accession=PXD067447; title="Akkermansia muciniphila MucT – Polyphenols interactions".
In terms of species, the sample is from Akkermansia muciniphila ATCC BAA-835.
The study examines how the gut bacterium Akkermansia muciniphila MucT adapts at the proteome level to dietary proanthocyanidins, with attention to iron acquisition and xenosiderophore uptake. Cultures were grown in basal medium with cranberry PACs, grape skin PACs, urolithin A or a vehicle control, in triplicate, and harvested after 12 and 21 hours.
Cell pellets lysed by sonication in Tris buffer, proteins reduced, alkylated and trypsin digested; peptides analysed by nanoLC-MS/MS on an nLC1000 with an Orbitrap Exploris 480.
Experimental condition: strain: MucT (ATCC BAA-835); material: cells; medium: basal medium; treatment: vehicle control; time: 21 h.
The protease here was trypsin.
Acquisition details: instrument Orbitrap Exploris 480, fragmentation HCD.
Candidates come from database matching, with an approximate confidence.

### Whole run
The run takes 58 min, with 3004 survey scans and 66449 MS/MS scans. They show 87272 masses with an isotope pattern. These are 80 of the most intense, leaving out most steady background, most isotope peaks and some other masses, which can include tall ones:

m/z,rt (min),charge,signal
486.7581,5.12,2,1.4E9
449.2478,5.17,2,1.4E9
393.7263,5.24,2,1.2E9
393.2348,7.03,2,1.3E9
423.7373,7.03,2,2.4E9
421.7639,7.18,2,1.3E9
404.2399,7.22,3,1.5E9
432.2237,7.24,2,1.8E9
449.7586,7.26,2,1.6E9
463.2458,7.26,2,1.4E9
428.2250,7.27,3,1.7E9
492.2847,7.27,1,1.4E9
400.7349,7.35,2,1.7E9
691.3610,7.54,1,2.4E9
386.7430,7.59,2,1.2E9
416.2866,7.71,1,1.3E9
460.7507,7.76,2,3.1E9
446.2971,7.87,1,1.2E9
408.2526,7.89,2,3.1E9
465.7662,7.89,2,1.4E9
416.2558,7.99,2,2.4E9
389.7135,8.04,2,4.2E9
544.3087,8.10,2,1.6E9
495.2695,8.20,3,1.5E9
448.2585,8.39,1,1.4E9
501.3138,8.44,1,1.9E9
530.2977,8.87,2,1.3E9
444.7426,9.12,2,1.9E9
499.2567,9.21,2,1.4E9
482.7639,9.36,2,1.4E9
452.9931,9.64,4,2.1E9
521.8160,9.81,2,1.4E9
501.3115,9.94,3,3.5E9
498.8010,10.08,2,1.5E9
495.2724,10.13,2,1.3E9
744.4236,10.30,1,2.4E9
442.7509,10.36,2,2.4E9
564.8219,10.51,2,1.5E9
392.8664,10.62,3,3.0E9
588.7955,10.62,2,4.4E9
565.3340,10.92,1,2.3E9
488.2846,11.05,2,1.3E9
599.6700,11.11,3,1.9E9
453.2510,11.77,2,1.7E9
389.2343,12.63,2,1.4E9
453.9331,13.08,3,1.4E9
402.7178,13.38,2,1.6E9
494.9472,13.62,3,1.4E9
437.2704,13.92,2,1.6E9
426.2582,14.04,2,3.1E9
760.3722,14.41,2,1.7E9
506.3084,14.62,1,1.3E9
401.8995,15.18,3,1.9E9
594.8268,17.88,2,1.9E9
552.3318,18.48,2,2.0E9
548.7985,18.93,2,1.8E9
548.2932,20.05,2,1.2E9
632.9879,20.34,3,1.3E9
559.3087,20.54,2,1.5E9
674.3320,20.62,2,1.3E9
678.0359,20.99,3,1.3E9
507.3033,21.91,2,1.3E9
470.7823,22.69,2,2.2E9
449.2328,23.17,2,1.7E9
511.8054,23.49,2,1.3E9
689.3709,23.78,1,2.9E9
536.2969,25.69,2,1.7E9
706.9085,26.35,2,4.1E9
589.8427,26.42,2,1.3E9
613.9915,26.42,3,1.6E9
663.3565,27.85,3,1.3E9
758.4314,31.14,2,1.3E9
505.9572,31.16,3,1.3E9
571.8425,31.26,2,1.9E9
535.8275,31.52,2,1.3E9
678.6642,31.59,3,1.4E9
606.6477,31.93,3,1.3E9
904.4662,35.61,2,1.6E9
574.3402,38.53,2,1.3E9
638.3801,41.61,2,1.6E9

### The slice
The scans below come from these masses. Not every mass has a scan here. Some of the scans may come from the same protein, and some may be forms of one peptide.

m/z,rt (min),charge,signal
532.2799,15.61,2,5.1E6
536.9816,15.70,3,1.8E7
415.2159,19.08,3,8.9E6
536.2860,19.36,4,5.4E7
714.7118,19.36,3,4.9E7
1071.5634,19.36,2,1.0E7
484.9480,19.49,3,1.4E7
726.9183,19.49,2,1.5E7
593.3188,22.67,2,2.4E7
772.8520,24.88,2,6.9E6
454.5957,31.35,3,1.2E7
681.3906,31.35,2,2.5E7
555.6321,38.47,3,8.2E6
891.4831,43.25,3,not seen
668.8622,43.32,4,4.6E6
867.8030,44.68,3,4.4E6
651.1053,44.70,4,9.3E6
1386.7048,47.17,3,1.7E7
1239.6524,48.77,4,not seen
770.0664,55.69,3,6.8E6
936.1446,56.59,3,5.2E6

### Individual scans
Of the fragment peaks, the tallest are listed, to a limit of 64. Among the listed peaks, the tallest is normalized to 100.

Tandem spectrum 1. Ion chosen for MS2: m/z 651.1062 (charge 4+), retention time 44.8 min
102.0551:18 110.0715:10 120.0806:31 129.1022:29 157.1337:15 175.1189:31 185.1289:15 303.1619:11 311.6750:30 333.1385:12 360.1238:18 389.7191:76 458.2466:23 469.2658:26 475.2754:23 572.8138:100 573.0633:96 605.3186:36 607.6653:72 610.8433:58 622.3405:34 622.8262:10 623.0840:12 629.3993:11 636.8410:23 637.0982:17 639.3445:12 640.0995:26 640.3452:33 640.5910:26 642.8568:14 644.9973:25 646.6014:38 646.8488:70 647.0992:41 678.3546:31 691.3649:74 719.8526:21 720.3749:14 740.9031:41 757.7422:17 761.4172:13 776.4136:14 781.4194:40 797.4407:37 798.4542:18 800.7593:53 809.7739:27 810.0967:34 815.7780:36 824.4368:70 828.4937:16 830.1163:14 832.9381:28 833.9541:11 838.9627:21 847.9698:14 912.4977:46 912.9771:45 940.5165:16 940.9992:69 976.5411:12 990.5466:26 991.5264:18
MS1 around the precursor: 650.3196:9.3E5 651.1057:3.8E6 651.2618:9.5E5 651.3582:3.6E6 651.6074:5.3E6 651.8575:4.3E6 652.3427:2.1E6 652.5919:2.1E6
Interpretation: IAEVRPDRLICDVLTEGVFGSRR
Chance of being right: 99%
Protein: Pyruvate kinase (Amuc_0431, B2UNF7)
Peak labels: 102.0551 E immonium | 120.0806 F immonium | 157.1337 a2 | 175.1189 y1 | 185.1289 b2 | 303.1619 y8 3+ | 311.6750 y5 2+ | 389.7191 y7 2+ | 458.2466 y4-NH3 | 469.2658 b8 2+ | 475.2754 y4 | 572.8138 y20 4+ | 573.0633 y20 4+ iso1 | 605.3186 y5-NH3 | 607.6653 y16 3+ | 610.8433 y11 2+ | 622.3405 y5 | 646.6014 parent-H2O 4+ | 646.8488 parent-NH3 4+ | 647.0992 parent-NH3 4+ iso1 | 678.3546 y18 3+ | 691.3649 b12 2+ | 719.8526 y13 2+ | 740.9031 b13 2+ | 757.7422 b21 3+ | 761.4172 y7-NH3 | 776.4136 y14 2+ | 781.4194 b7 | 797.4407 b14 2+ | 809.7739 b22 3+ | 824.4368 y15-NH3 2+ | 830.1163 y22 3+ | 832.9381 y15 2+ | 838.9627 b15-H2O 2+ | 847.9698 b15 2+ | 912.4977 b16 2+ | 940.9992 b17 2+ | 990.5466 b18 2+

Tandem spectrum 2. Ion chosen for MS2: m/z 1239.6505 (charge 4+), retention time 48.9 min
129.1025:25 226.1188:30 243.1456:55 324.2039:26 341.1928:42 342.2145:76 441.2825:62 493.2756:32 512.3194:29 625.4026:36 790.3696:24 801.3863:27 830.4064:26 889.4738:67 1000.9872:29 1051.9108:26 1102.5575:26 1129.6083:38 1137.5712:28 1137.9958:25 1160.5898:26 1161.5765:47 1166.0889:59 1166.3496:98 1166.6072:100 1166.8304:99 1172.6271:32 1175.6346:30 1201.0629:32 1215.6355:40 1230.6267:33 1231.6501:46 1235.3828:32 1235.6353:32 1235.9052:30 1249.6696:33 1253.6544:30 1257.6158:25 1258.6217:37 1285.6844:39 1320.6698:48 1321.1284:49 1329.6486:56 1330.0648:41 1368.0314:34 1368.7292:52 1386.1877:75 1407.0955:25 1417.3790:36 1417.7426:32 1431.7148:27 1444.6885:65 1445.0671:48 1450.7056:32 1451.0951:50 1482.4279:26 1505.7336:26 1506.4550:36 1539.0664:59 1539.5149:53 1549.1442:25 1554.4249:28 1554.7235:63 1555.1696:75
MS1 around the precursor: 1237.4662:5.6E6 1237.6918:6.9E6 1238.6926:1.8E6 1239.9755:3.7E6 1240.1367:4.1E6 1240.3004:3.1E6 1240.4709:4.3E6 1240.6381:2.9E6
Interpretation: none found

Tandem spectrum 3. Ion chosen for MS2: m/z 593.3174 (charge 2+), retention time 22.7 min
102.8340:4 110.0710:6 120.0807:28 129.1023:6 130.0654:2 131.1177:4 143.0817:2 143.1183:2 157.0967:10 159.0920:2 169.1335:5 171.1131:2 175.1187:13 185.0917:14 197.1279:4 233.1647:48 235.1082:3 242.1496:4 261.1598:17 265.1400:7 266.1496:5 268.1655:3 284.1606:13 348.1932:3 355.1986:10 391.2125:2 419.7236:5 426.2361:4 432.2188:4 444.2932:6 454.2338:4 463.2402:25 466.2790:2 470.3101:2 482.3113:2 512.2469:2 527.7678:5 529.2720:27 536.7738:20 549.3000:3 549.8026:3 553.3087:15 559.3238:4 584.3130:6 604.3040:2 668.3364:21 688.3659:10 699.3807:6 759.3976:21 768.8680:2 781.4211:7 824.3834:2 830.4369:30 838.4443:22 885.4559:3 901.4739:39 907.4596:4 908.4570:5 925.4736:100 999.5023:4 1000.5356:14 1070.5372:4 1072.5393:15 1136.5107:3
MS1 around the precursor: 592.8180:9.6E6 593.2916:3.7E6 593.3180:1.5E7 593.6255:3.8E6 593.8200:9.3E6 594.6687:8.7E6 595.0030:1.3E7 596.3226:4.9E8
Interpretation: LFSGLDSYKR
Chance of being right: 99%
Protein: Oxidoreductase domain protein (Amuc_1216, B2URF6)
Peak labels: 120.0807 F immonium | 143.1183 int(GL-CO) | 171.1131 int(GL) | 175.1187 y1 | 233.1647 a2 | 235.1082 int(FS) | 261.1598 b2 | 348.1932 b3 | 391.2125 y6 2+ | 419.7236 y7 2+ | 454.2338 y8-H2O 2+ | 463.2402 y8 2+ | 466.2790 y3 | 527.7678 y9-H2O 2+ | 536.7738 y9 2+ | 553.3087 y4 | 584.3130 parent-H2O 2+ | 668.3364 y5 | 781.4211 y6 | 838.4443 y7 | 907.4596 y8-H2O | 925.4736 y8 | 1072.5393 y9
Further peaks fit a co-eluting peptide: SPVAAAEDVVAR (2+, m/z 592.82): 185.0917 b2 | 284.1606 b3 | 355.1986 b4 | 426.2361 b5 | 444.2932 y4 | 559.3238 y5 | 688.3659 y6 | 759.3976 y7 | 830.4369 y8 | 901.4739 y9 | 1000.5356 y10

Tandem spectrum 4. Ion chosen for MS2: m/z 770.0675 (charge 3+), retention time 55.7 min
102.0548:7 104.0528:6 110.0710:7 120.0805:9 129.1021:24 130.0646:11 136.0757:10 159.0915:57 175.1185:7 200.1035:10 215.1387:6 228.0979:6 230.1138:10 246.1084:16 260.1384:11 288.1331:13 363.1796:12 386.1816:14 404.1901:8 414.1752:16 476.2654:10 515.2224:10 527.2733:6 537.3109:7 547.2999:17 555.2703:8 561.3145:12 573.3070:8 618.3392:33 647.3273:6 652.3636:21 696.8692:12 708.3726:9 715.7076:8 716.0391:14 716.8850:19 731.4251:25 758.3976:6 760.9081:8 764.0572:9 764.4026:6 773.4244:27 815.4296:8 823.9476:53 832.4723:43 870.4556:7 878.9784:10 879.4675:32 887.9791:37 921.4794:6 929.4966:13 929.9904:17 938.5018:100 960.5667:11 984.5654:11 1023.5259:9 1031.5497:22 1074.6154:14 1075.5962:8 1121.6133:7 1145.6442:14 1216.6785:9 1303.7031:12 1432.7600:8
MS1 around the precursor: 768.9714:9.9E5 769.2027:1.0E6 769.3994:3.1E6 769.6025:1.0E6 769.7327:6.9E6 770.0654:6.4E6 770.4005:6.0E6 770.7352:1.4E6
Interpretation: SGTWTQTLESAANKTLAAIMGR picked at isotope +1
Chance of being right: 99%
Protein: Oxidoreductase domain protein (Amuc_1216, B2URF6)
Peak labels: 102.0548 E immonium | 104.0528 M immonium | 159.0915 W immonium | 175.1185 y1 | 215.1387 int(TL) | 228.0979 b3-H2O | 230.1138 int(TQ) | 246.1084 b3 | 260.1384 int(TW-CO) | 288.1331 int(TW) | 363.1796 y3 | 414.1752 b4-H2O | 476.2654 y4 | 515.2224 b5-H2O | 547.2999 y5 | 618.3392 y6 | 652.3636 y13 2+ | 708.3726 y14-NH3 2+ | 716.8850 y14 2+ | 731.4251 y7 | 764.0572 parent-NH3 3+ | 773.4244 y15 2+ | 823.9476 y16 2+ | 832.4723 y8 | 878.9784 y17-H2O 2+ | 879.4675 y17-NH3 2+ | 887.9791 y17 2+ | 929.4966 y18-H2O 2+ | 929.9904 y18-NH3 2+ | 938.5018 y18 2+ | 960.5667 y9 | 1031.5497 y19 2+ | 1074.6154 y10 | 1145.6442 y11 | 1216.6785 y12 | 1303.7031 y13 | 1432.7600 y14

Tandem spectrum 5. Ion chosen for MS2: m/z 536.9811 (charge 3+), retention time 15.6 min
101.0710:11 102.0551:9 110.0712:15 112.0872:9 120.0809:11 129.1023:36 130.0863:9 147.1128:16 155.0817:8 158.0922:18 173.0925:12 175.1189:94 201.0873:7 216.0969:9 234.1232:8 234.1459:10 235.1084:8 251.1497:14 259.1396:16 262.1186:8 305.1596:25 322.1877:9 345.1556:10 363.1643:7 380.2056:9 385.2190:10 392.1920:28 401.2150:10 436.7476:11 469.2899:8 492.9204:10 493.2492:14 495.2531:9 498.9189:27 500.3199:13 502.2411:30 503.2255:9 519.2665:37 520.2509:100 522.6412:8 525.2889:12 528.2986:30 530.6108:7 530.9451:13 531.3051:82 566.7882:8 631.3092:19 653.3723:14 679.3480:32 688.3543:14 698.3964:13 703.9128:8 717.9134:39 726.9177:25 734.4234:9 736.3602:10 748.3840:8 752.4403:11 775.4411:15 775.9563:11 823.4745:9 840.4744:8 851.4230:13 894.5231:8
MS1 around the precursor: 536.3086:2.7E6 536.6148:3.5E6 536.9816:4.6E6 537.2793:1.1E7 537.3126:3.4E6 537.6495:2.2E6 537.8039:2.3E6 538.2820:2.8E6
Interpretation: RGLAATQAAVLRPER
Chance of being right: 99%
Protein: Pyruvate kinase (Amuc_0431, B2UNF7)
Peak labels: 101.0710 Q immonium | 102.0551 E immonium | 112.0872 R-NH3 immonium | 158.0922 y1-NH3 | 175.1189 y1 | 385.2190 b8 2+ | 401.2150 y3 | 469.2899 b5 | 531.3051 parent-NH3 3+ | 653.3723 y5-NH3 | 698.3964 b7 | 717.9134 b14 2+ | 726.9177 y14 2+ | 752.4403 y6-NH3 | 823.4745 y7-NH3 | 840.4744 b9 | 894.5231 y8-NH3

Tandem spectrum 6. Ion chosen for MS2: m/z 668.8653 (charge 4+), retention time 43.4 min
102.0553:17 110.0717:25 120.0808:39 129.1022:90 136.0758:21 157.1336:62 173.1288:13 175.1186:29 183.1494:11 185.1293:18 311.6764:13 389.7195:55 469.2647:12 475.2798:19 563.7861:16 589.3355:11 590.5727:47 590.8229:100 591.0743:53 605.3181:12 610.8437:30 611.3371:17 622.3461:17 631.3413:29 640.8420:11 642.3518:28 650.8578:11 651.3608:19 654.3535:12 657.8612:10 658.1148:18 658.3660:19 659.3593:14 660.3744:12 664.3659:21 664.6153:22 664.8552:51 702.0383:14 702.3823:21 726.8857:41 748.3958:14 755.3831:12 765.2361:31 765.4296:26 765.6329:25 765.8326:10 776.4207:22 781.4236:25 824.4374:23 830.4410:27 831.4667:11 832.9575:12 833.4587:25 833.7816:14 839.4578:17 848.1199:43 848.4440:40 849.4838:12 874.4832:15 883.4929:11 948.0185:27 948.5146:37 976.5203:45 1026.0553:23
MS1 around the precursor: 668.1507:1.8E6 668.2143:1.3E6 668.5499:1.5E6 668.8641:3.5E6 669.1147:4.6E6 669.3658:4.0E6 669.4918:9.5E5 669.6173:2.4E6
Compared with scan 1, this peptide measures about 71.04 Da heavier. Shared peaks include that scan's b7, b8 2+, y1, y4, y5, y5 2+, y7 2+ and y11 2+. Shifted by that mass, divided by the ion's charge: scan 1's b12 2+ to 726.8857, b13 2+ to 776.4207, b14 2+ to 832.9575, b15 2+ to 883.4929, b16 2+ to 948.0185.
Interpretation: IAEVRPDRLIC[Propionamide]DVLTEGVFGSRR
Chance of being right: 75%
Protein: Pyruvate kinase (Amuc_0431, B2UNF7), if the peptide is right
Peak labels: 102.0553 E immonium | 120.0808 F immonium | 157.1336 a2 | 175.1186 y1 | 185.1293 b2 | 311.6764 y5 2+ | 389.7195 y7 2+ | 469.2647 b8 2+ | 475.2798 y4 | 589.3355 b15 3+ | 590.5727 y20 4+ | 590.8229 y20 4+ iso1 | 591.0743 y20 4+ iso2 | 605.3181 y5-NH3 | 610.8437 y11 2+ | 622.3461 y5 | 631.3413 y16 3+ | 659.3593 y12-H2O 2+ | 660.3744 b11-H2O 2+ | 664.3659 parent-H2O 4+ | 664.6153 parent-NH3 4+ | 702.0383 y18 3+ | 726.8857 b12 2+ | 755.3831 y13 2+ | 776.4207 b13 2+ | 781.4236 b7 | 824.4374 b14-NH3 2+ | 832.9575 b14 2+ | 833.4587 b22 3+ | 874.4832 b15-H2O 2+ | 883.4929 b15 2+ | 948.0185 b16 2+ | 948.5146 b16 2+ iso1 | 976.5203 b17 2+ | 1026.0553 b18 2+

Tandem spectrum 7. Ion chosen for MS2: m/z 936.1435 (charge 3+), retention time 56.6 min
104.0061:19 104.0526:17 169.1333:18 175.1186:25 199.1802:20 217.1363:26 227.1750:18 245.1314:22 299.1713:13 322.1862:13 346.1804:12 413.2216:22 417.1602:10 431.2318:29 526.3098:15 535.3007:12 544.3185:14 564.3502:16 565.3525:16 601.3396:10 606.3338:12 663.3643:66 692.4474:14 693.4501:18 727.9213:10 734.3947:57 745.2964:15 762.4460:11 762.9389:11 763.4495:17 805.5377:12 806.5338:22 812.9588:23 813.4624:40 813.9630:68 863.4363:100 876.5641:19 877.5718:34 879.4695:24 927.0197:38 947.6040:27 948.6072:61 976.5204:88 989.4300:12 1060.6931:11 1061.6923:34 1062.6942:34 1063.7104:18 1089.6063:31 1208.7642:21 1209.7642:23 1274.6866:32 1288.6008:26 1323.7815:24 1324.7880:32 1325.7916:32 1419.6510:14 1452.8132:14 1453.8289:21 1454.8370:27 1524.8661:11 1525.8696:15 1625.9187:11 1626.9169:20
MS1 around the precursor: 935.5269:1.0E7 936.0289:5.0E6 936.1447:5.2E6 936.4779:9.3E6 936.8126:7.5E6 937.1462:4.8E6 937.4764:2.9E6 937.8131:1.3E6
Interpretation: IICTIGPATDTSDMLGQLIEAGANVFR
Chance of being right: 99%
Protein: Pyruvate kinase (Amuc_0431, B2UNF7)
Peak labels: 104.0526 M immonium | 175.1186 y1 | 199.1802 a2 | 227.1750 b2 | 299.1713 int(LGQ) | 322.1862 y2 | 413.2216 b4-H2O | 431.2318 b4 | 526.3098 b5-H2O | 535.3007 y4 | 544.3185 b5 | 601.3396 b6 | 606.3338 y5 | 663.3643 y6 | 734.3947 y7 | 863.4363 y8 | 976.5204 y9 | 1089.6063 y10 | 1274.6866 y12 | 1288.6008 b13 | 1419.6510 b14

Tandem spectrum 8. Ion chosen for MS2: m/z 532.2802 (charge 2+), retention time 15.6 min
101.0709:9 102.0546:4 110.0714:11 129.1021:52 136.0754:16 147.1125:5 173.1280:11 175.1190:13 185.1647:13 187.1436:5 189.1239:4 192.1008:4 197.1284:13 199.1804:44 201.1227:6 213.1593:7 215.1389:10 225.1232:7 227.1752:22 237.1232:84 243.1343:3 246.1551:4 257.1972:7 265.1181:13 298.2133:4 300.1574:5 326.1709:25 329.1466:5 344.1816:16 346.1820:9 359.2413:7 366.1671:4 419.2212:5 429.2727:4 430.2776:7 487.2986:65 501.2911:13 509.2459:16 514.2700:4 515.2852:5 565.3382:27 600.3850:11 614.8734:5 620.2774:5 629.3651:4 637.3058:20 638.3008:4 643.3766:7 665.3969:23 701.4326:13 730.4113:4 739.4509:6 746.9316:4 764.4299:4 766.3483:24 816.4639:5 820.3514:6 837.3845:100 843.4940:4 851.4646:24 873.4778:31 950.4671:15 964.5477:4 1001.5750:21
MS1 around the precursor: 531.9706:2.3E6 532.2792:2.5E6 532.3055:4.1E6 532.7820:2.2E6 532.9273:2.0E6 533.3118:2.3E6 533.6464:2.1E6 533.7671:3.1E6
Interpretation: LLAEQYGNR
Chance of being right: 99%
Protein: Oxidoreductase domain protein (Amuc_1216, B2URF6)
Peak labels: 101.0709 Q immonium | 102.0546 E immonium | 136.0754 Y immonium | 175.1190 y1 | 199.1804 a2 | 227.1752 b2 | 298.2133 b3 | 329.1466 int(AEQ) | 346.1820 y3 | 509.2459 y4 | 620.2774 y5-NH3 | 637.3058 y5 | 766.3483 y6 | 820.3514 y7-NH3 | 837.3845 y7 | 950.4671 y8
Further peaks fit a co-eluting peptide: TYTVKKGDTLGAIAR (3+, m/z 531.97): 246.1551 y2 | 265.1181 b2 | 359.2413 y3 | 366.1671 b3 | 430.2776 y4 | 487.2986 y5 | 600.3850 y6 | 701.4326 y7 | 873.4778 y9 | 1001.5750 y10

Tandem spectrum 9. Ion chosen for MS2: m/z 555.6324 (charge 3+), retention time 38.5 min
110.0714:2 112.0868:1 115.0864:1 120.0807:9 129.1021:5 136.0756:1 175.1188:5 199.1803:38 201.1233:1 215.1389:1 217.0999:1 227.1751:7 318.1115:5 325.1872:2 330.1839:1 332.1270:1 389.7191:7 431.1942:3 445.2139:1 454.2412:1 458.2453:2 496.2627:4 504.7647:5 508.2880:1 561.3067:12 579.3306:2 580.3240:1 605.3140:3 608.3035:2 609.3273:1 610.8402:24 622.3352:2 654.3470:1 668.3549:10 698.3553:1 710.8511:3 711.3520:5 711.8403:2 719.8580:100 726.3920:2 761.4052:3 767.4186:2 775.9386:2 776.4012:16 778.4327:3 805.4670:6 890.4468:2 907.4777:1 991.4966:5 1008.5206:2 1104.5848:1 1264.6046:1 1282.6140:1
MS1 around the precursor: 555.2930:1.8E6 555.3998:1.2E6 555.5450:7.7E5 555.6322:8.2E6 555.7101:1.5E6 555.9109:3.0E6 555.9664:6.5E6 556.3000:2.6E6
Against scan 1, this peptide measures about 936.52 Da lighter. Shared peaks include scan 1's y1, y7 2+, y11 2+, y13 2+ and y14 2+.
Interpretation: LICDVLTEGVFGSRR
Chance of being right: 99%
Protein: Pyruvate kinase (Amuc_0431, B2UNF7)
Peak labels: 112.0868 R-NH3 immonium | 120.0807 F immonium | 175.1188 y1 | 199.1803 a2 | 215.1389 int(LT) | 217.0999 int(IC) | 227.1751 b2 | 318.1115 int(CDV) | 330.1839 b3 | 332.1270 int(ICD) | 389.7191 y7 2+ | 431.1942 int(ICDV) | 445.2139 b4 | 454.2412 y8 2+ | 458.2453 y4-NH3 | 504.7647 y9 2+ | 561.3067 y10 2+ | 605.3140 y5-NH3 | 610.8402 y11 2+ | 668.3549 y12 2+ | 710.8511 y13-H2O 2+ | 711.3520 y13-NH3 2+ | 719.8580 y13 2+ | 761.4052 y7-NH3 | 776.4012 y14 2+ | 778.4327 y7 | 890.4468 y8-NH3 | 907.4777 y8 | 991.4966 y9-NH3 | 1008.5206 y9 | 1104.5848 y10-NH3

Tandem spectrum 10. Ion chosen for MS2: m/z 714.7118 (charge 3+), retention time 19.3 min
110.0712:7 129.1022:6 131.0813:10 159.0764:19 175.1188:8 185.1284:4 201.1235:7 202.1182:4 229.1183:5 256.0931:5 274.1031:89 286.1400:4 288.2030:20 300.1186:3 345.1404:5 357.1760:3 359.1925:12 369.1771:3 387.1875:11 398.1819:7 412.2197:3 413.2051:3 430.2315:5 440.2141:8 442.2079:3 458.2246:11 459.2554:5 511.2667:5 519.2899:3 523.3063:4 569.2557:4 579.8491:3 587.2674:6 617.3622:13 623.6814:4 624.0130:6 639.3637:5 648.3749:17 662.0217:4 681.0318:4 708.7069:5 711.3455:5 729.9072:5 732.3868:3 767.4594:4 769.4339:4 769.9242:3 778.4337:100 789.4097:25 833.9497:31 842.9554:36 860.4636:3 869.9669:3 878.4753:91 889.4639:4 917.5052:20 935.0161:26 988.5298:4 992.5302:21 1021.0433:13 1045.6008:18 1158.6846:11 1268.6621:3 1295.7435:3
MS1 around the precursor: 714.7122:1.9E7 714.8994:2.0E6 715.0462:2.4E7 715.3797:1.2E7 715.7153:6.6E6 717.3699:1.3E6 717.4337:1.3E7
Interpretation: TGDLAEPYHLKKGDTVEIR
Chance of being right: 99%
Protein: Pyruvate kinase (Amuc_0431, B2UNF7)
Peak labels: 110.0712 H immonium | 131.0813 a2 | 159.0764 b2 | 175.1188 y1 | 185.1284 int(LA) | 201.1235 int(TV) | 229.1183 int(DL) | 256.0931 b3-H2O | 274.1031 b3 | 286.1400 int(GDL) | 288.2030 y2 | 357.1760 int(GDLA) | 359.1925 a4 | 369.1771 b4-H2O | 387.1875 b4 | 398.1819 int(PYH) | 430.2315 a5 | 440.2141 b5-H2O | 458.2246 b5 | 459.2554 y8 2+ | 511.2667 int(PYHL) | 523.3063 y9 2+ | 569.2557 b6-H2O | 579.8491 y10 2+ | 587.2674 b6 | 617.3622 y5 | 623.6814 y16 3+ | 624.0130 y16 3+ iso1 | 639.3637 y11-H2O 2+ | 648.3749 y11 2+ | 662.0217 y17 3+ | 681.0318 y18 3+ | 708.7069 parent-H2O 3+ | 729.9072 y12 2+ | 732.3868 y6 | 767.4594 int(PYHLKK) | 769.4339 y13-H2O 2+ | 769.9242 y13-NH3 2+ | 778.4337 y13 2+ | 789.4097 y7 | 833.9497 y14-H2O 2+ | 842.9554 y14 2+ | 869.9669 y15-NH3 2+ | 878.4753 y15 2+ | 917.5052 y8 | 935.0161 y16 2+ | 992.5302 y17 2+ | 1021.0433 y18 2+ | 1045.6008 y9 | 1158.6846 y10 | 1295.7435 y11

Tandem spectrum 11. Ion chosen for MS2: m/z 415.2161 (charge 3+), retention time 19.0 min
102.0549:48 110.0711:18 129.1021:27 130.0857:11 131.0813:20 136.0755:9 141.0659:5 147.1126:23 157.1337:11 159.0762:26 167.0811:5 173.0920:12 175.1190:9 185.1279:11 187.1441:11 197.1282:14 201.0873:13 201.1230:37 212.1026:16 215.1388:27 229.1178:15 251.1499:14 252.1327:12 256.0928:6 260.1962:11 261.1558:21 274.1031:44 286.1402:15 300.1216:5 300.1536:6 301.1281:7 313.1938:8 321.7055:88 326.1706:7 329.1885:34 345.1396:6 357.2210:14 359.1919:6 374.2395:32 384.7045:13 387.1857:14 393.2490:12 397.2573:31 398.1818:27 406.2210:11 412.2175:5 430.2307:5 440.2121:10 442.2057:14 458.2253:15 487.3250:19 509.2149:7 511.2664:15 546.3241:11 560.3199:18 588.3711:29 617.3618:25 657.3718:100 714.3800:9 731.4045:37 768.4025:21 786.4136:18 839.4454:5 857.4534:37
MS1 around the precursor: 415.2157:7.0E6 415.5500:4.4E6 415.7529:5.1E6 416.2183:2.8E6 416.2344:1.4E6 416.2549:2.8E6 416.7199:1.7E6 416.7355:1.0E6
Compared with scan 10, the neutral mass is about 898.49 Da lighter. Shared peaks include scan 10's b2, b3, b4 and b5. Moved by the same mass, divided by the ion's charge: scan 10's y9 to 147.1126 (y1 here), y10 to 260.1962 (y2 here), y11 to 397.2573 (y3 here), y13 2+ to 329.1885 (y5 2+ here).
Interpretation: TGDLAEPYHLK
Chance of being right: 99%
Protein: Pyruvate kinase (Amuc_0431, B2UNF7)
Peak labels: 102.0549 E immonium | 110.0711 H immonium | 129.1021 y1-H2O | 130.0857 y1-NH3 | 131.0813 a2 | 136.0755 Y immonium | 141.0659 b2-H2O | 147.1126 y1 | 157.1337 int(LA-CO) | 159.0762 b2 | 173.0920 int(AE-CO) | 185.1279 int(LA) | 201.0873 int(AE) | 201.1230 int(DL-CO) | 229.1178 int(DL) | 251.1499 int(HL) | 256.0928 b3-H2O | 260.1962 y2 | 274.1031 b3 | 286.1402 int(GDL) | 300.1536 int(DLA) | 301.1281 int(YH) | 329.1885 y5 2+ | 359.1919 a4 | 384.7045 y6-H2O 2+ | 387.1857 b4 | 397.2573 y3 | 398.1818 int(PYH) | 430.2307 a5 | 440.2121 b5-H2O | 458.2253 b5 | 511.2664 int(PYHL) | 560.3199 y4 | 657.3718 y5 | 768.4025 y6-H2O | 786.4136 y6 | 839.4454 y7-H2O | 857.4534 y7

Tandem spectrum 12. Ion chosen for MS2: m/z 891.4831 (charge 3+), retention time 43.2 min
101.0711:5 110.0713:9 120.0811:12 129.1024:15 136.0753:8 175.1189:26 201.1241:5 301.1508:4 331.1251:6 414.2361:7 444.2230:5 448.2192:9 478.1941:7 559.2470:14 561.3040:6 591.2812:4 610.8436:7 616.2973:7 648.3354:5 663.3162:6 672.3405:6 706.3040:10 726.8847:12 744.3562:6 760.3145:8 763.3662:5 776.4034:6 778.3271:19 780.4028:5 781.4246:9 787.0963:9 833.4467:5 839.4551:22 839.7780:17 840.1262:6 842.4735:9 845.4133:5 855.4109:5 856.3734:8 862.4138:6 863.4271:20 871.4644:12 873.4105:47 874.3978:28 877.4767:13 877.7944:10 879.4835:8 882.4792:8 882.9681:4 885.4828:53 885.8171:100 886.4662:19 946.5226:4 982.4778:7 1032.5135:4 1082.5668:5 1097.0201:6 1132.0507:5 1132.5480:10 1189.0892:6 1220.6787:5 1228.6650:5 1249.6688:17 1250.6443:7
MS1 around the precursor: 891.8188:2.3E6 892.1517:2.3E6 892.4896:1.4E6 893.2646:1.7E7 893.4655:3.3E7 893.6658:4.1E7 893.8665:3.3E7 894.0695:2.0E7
Interpretation: IAEVRPDRLIC[Propionamide]DVLTEGVFGSRR
Chance of being right: 30%
Protein: Pyruvate kinase (Amuc_0431, B2UNF7), if the peptide is right
Peak labels: 120.0811 F immonium | 175.1189 y1 | 561.3040 y10 2+ | 610.8436 y11 2+ | 726.8847 b12 2+ | 781.4246 b7 | 787.0963 y20 3+ | 885.4828 parent-H2O 3+ | 885.8171 parent-NH3 3+ | 946.5226 y16 2+ | 1220.6787 y11 | 1249.6688 b22 2+

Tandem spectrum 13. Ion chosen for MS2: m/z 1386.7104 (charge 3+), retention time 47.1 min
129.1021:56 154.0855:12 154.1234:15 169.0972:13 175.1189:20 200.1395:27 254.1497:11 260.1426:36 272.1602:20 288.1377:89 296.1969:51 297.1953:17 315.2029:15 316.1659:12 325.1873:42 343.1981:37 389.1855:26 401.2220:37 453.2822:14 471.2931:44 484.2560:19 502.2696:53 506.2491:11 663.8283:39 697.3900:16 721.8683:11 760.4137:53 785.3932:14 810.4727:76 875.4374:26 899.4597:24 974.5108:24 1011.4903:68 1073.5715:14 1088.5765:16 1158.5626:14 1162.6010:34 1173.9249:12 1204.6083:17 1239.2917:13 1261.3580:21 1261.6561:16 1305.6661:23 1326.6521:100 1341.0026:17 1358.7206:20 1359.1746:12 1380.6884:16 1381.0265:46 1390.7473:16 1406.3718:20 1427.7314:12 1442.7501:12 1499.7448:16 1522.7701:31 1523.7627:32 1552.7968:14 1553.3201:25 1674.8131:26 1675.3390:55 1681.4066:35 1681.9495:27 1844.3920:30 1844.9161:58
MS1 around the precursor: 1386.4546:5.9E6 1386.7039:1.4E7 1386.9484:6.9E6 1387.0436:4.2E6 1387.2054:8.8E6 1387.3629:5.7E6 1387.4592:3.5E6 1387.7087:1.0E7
Interpretation: LGTAKPELPFSTTVNYDGLLQDVQAGHTMVVDNGGILMR
Chance of being right: 90%
Protein: Pyruvate kinase (Amuc_0431, B2UNF7)
Peak labels: 175.1189 y1 | 254.1497 b3-H2O | 272.1602 b3 | 315.2029 a4 | 325.1873 b4-H2O | 343.1981 b4 | 453.2822 b5-H2O | 471.2931 b5 | 697.3900 b7 | 721.8683 y13 2+ | 760.4137 y7 | 810.4727 b8 | 875.4374 y8 | 899.4597 y17 2+ | 974.5108 y9 | 1073.5715 y10 | 1162.6010 y22 2+ | 1204.6083 y11 | 1305.6661 y12 | 1380.6884 parent-H2O 3+ | 1381.0265 parent-NH3 3+ | 1499.7448 y14 | 1674.8131 y31 2+ | 1844.3920 y34 2+

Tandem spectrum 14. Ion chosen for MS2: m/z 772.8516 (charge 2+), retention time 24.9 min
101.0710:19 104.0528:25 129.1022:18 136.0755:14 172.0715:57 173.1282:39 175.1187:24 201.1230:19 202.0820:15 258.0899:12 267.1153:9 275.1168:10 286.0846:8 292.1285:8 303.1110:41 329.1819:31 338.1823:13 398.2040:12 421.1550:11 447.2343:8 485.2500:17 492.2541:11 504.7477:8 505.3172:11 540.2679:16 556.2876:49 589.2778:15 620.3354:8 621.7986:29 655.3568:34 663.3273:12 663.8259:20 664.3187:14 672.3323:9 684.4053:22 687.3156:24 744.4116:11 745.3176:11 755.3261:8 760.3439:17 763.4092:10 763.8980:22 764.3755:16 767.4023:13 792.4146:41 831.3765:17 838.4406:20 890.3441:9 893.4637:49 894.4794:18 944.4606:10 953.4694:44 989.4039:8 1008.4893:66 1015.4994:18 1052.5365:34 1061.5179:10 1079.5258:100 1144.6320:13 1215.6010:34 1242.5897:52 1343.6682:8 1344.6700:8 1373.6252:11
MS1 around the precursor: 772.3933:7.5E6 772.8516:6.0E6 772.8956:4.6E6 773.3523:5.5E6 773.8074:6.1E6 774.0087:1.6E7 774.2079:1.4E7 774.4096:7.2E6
Interpretation: GNMYADTHVAFYR
Chance of being right: 99%
Protein: Oxidoreductase domain protein (Amuc_1216, B2URF6)
Peak labels: 104.0528 M immonium | 136.0755 Y immonium | 172.0715 b2 | 175.1187 y1 | 275.1168 a3 | 286.0846 b3-NH3 | 303.1110 b3 | 338.1823 y2 | 447.2343 y7 2+ | 485.2500 y3 | 504.7477 y8 2+ | 540.2679 y9 2+ | 556.2876 y4 | 621.7986 y10 2+ | 655.3568 y5 | 687.3156 y11 2+ | 792.4146 y6 | 890.3441 b8 | 893.4637 y7 | 1008.4893 y8 | 1061.5179 y9-H2O | 1079.5258 y9 | 1242.5897 y10 | 1373.6252 y11
Further peaks fit a co-eluting peptide: SIQYVDAFDTKTR (2+, m/z 772.39): 201.1230 b2 | 329.1819 b3 | 620.3354 y5 | 767.4023 y6 | 838.4406 y7 | 953.4694 y8 | 1052.5365 y9 | 1215.6010 y10

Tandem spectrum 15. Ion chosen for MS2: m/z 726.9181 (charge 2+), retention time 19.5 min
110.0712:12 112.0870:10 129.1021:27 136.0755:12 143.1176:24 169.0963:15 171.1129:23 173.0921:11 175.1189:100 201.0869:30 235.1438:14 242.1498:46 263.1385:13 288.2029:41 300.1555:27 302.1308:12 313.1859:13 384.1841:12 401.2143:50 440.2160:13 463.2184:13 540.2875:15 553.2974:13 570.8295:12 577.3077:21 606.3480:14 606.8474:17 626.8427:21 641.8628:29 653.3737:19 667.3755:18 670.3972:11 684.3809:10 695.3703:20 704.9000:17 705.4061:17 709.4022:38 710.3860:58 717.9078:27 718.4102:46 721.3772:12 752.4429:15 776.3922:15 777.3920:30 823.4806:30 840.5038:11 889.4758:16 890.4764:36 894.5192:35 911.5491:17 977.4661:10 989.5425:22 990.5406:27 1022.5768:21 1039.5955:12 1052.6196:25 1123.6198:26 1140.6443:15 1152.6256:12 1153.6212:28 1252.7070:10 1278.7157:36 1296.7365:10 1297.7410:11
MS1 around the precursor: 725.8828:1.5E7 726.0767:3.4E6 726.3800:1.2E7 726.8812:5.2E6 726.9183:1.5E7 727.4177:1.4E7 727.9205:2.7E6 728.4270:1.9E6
Against scan 5, the neutral mass is about 156.10 Da lighter. Recurring here: scan 5's y1 and y3. Shifted by that mass: scan 5's b5 to 313.1859 (b4 here).
Interpretation: GLAATQAAVLRPER
Chance of being right: 99%
Protein: Pyruvate kinase (Amuc_0431, B2UNF7)
Peak labels: 112.0870 R-NH3 immonium | 143.1176 a2 | 171.1129 b2 | 173.0921 int(AT) | 175.1189 y1 | 242.1498 b3 | 313.1859 b4 | 384.1841 y3-NH3 | 401.2143 y3 | 540.2875 y4-NH3 | 570.8295 y10 2+ | 606.3480 y11 2+ | 606.8474 y11 2+ iso1 | 641.8628 y12 2+ | 653.3737 y5-NH3 | 670.3972 y5 | 717.9078 parent-H2O 2+ | 718.4102 parent-NH3 2+ | 752.4429 y6-NH3 | 823.4806 y7-NH3 | 840.5038 y7 | 894.5192 y8-NH3 | 911.5491 y8 | 1022.5768 y9-NH3 | 1039.5955 y9 | 1052.6196 b11 | 1123.6198 y10-NH3 | 1140.6443 y10 | 1278.7157 b13
Further peaks fit a co-eluting peptide: AEVYVLTKEEGGR (2+, m/z 725.88): 201.0869 b2 | 300.1555 b3 | 463.2184 b4 | 776.3922 y7 | 889.4758 y8

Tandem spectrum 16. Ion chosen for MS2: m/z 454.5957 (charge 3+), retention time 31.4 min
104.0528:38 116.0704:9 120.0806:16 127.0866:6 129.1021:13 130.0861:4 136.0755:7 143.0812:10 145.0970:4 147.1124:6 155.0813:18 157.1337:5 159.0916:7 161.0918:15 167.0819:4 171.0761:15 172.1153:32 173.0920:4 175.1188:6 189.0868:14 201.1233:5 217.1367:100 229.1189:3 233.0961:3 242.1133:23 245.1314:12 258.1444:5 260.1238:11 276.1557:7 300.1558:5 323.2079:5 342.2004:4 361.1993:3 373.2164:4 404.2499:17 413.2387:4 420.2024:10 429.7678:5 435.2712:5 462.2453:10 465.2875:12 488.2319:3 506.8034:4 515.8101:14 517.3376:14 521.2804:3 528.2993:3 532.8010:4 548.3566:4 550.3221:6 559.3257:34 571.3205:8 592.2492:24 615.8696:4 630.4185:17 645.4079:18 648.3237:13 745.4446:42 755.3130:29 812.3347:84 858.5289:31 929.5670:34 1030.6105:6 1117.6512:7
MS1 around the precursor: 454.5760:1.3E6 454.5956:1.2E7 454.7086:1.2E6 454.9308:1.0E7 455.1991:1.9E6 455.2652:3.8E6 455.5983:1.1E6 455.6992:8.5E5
Interpretation: MISTALDLLKEK
Chance of being right: 99%
Protein: Pyruvate kinase (Amuc_0431, B2UNF7)
Peak labels: 104.0528 M immonium | 129.1021 y1-H2O | 130.0861 y1-NH3 | 145.0970 int(TA-CO) | 147.1124 y1 | 155.0813 int(TA-H2O) | 161.0918 int(ST-CO) | 171.0761 int(ST-H2O) | 173.0920 int(TA) | 189.0868 int(ST) | 201.1233 int(IS) | 217.1367 a2 | 229.1189 int(LD) | 242.1133 int(STA-H2O) | 245.1314 b2 | 258.1444 y2-H2O | 260.1238 int(STA) | 276.1557 y2 | 300.1558 int(ALD) | 342.2004 int(LDL) | 404.2499 y3 | 413.2387 int(ALDL) | 429.7678 y7 2+ | 465.2875 y8 2+ | 506.8034 y9-H2O 2+ | 515.8101 y9 2+ | 517.3376 y4 | 550.3221 y10-H2O 2+ | 559.3257 y10 2+ | 615.8696 y11 2+ | 630.4185 y5 | 745.4446 y6 | 858.5289 y7 | 929.5670 y8 | 1030.6105 y9 | 1117.6512 y10

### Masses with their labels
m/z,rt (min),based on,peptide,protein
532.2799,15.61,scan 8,LLAEQYGNR,Oxidoreductase domain protein (B2URF6)
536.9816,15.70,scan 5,RGLAATQAAVLRPER,Pyruvate kinase (B2UNF7)
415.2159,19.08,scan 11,TGDLAEPYHLK,Pyruvate kinase (B2UNF7)
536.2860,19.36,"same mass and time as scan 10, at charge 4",TGDLAEPYHLKKGDTVEIR,Pyruvate kinase (B2UNF7)
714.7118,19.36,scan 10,TGDLAEPYHLKKGDTVEIR,Pyruvate kinase (B2UNF7)
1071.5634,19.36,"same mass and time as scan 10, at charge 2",TGDLAEPYHLKKGDTVEIR,Pyruvate kinase (B2UNF7)
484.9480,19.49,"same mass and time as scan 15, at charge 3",GLAATQAAVLRPER,Pyruvate kinase (B2UNF7)
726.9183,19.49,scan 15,GLAATQAAVLRPER,Pyruvate kinase (B2UNF7)
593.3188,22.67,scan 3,LFSGLDSYKR,Oxidoreductase domain protein (B2URF6)
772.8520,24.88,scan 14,GNMYADTHVAFYR,Oxidoreductase domain protein (B2URF6)
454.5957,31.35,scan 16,MISTALDLLKEK,Pyruvate kinase (B2UNF7)
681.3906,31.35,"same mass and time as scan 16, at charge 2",MISTALDLLKEK,Pyruvate kinase (B2UNF7)
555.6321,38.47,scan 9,LICDVLTEGVFGSRR,Pyruvate kinase (B2UNF7)
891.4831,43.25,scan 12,IAEVRPDRLIC[Propionamide]DVLTEGVFGSRR (only a guess),"Pyruvate kinase (B2UNF7), if the peptide is right"
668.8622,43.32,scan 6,IAEVRPDRLIC[Propionamide]DVLTEGVFGSRR (uncertain),"Pyruvate kinase (B2UNF7), if the peptide is right"
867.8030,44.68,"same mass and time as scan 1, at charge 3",IAEVRPDRLICDVLTEGVFGSRR,Pyruvate kinase (B2UNF7)
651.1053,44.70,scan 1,IAEVRPDRLICDVLTEGVFGSRR,Pyruvate kinase (B2UNF7)
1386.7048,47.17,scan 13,LGTAKPELPFSTTVNYDGLLQDVQAGHTMVVDNGGILMR,Pyruvate kinase (B2UNF7)
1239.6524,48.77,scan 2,not assigned,-
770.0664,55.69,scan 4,SGTWTQTLESAANKTLAAIMGR picked at isotope +1,Oxidoreductase domain protein (B2URF6)
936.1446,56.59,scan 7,IICTIGPATDTSDMLGQLIEAGANVFR,Pyruvate kinase (B2UNF7)

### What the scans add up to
- Scans 1, 5, 7, 9, 10, 11, 13, 15 and 16: 9 peptides of Pyruvate kinase (Amuc_0431, B2UNF7). These scans cover residues 12-38, 80-160, 381-395 and 431-442 of its 473 residues. Scans 6 and 12 may belong here too.
- Scans 3, 4, 8 and 14: 4 peptides of Oxidoreductase domain protein (Amuc_1216, B2URF6). These scans cover residues 84-92, 100-109, 344-356 and 360-381 of its 425 residues.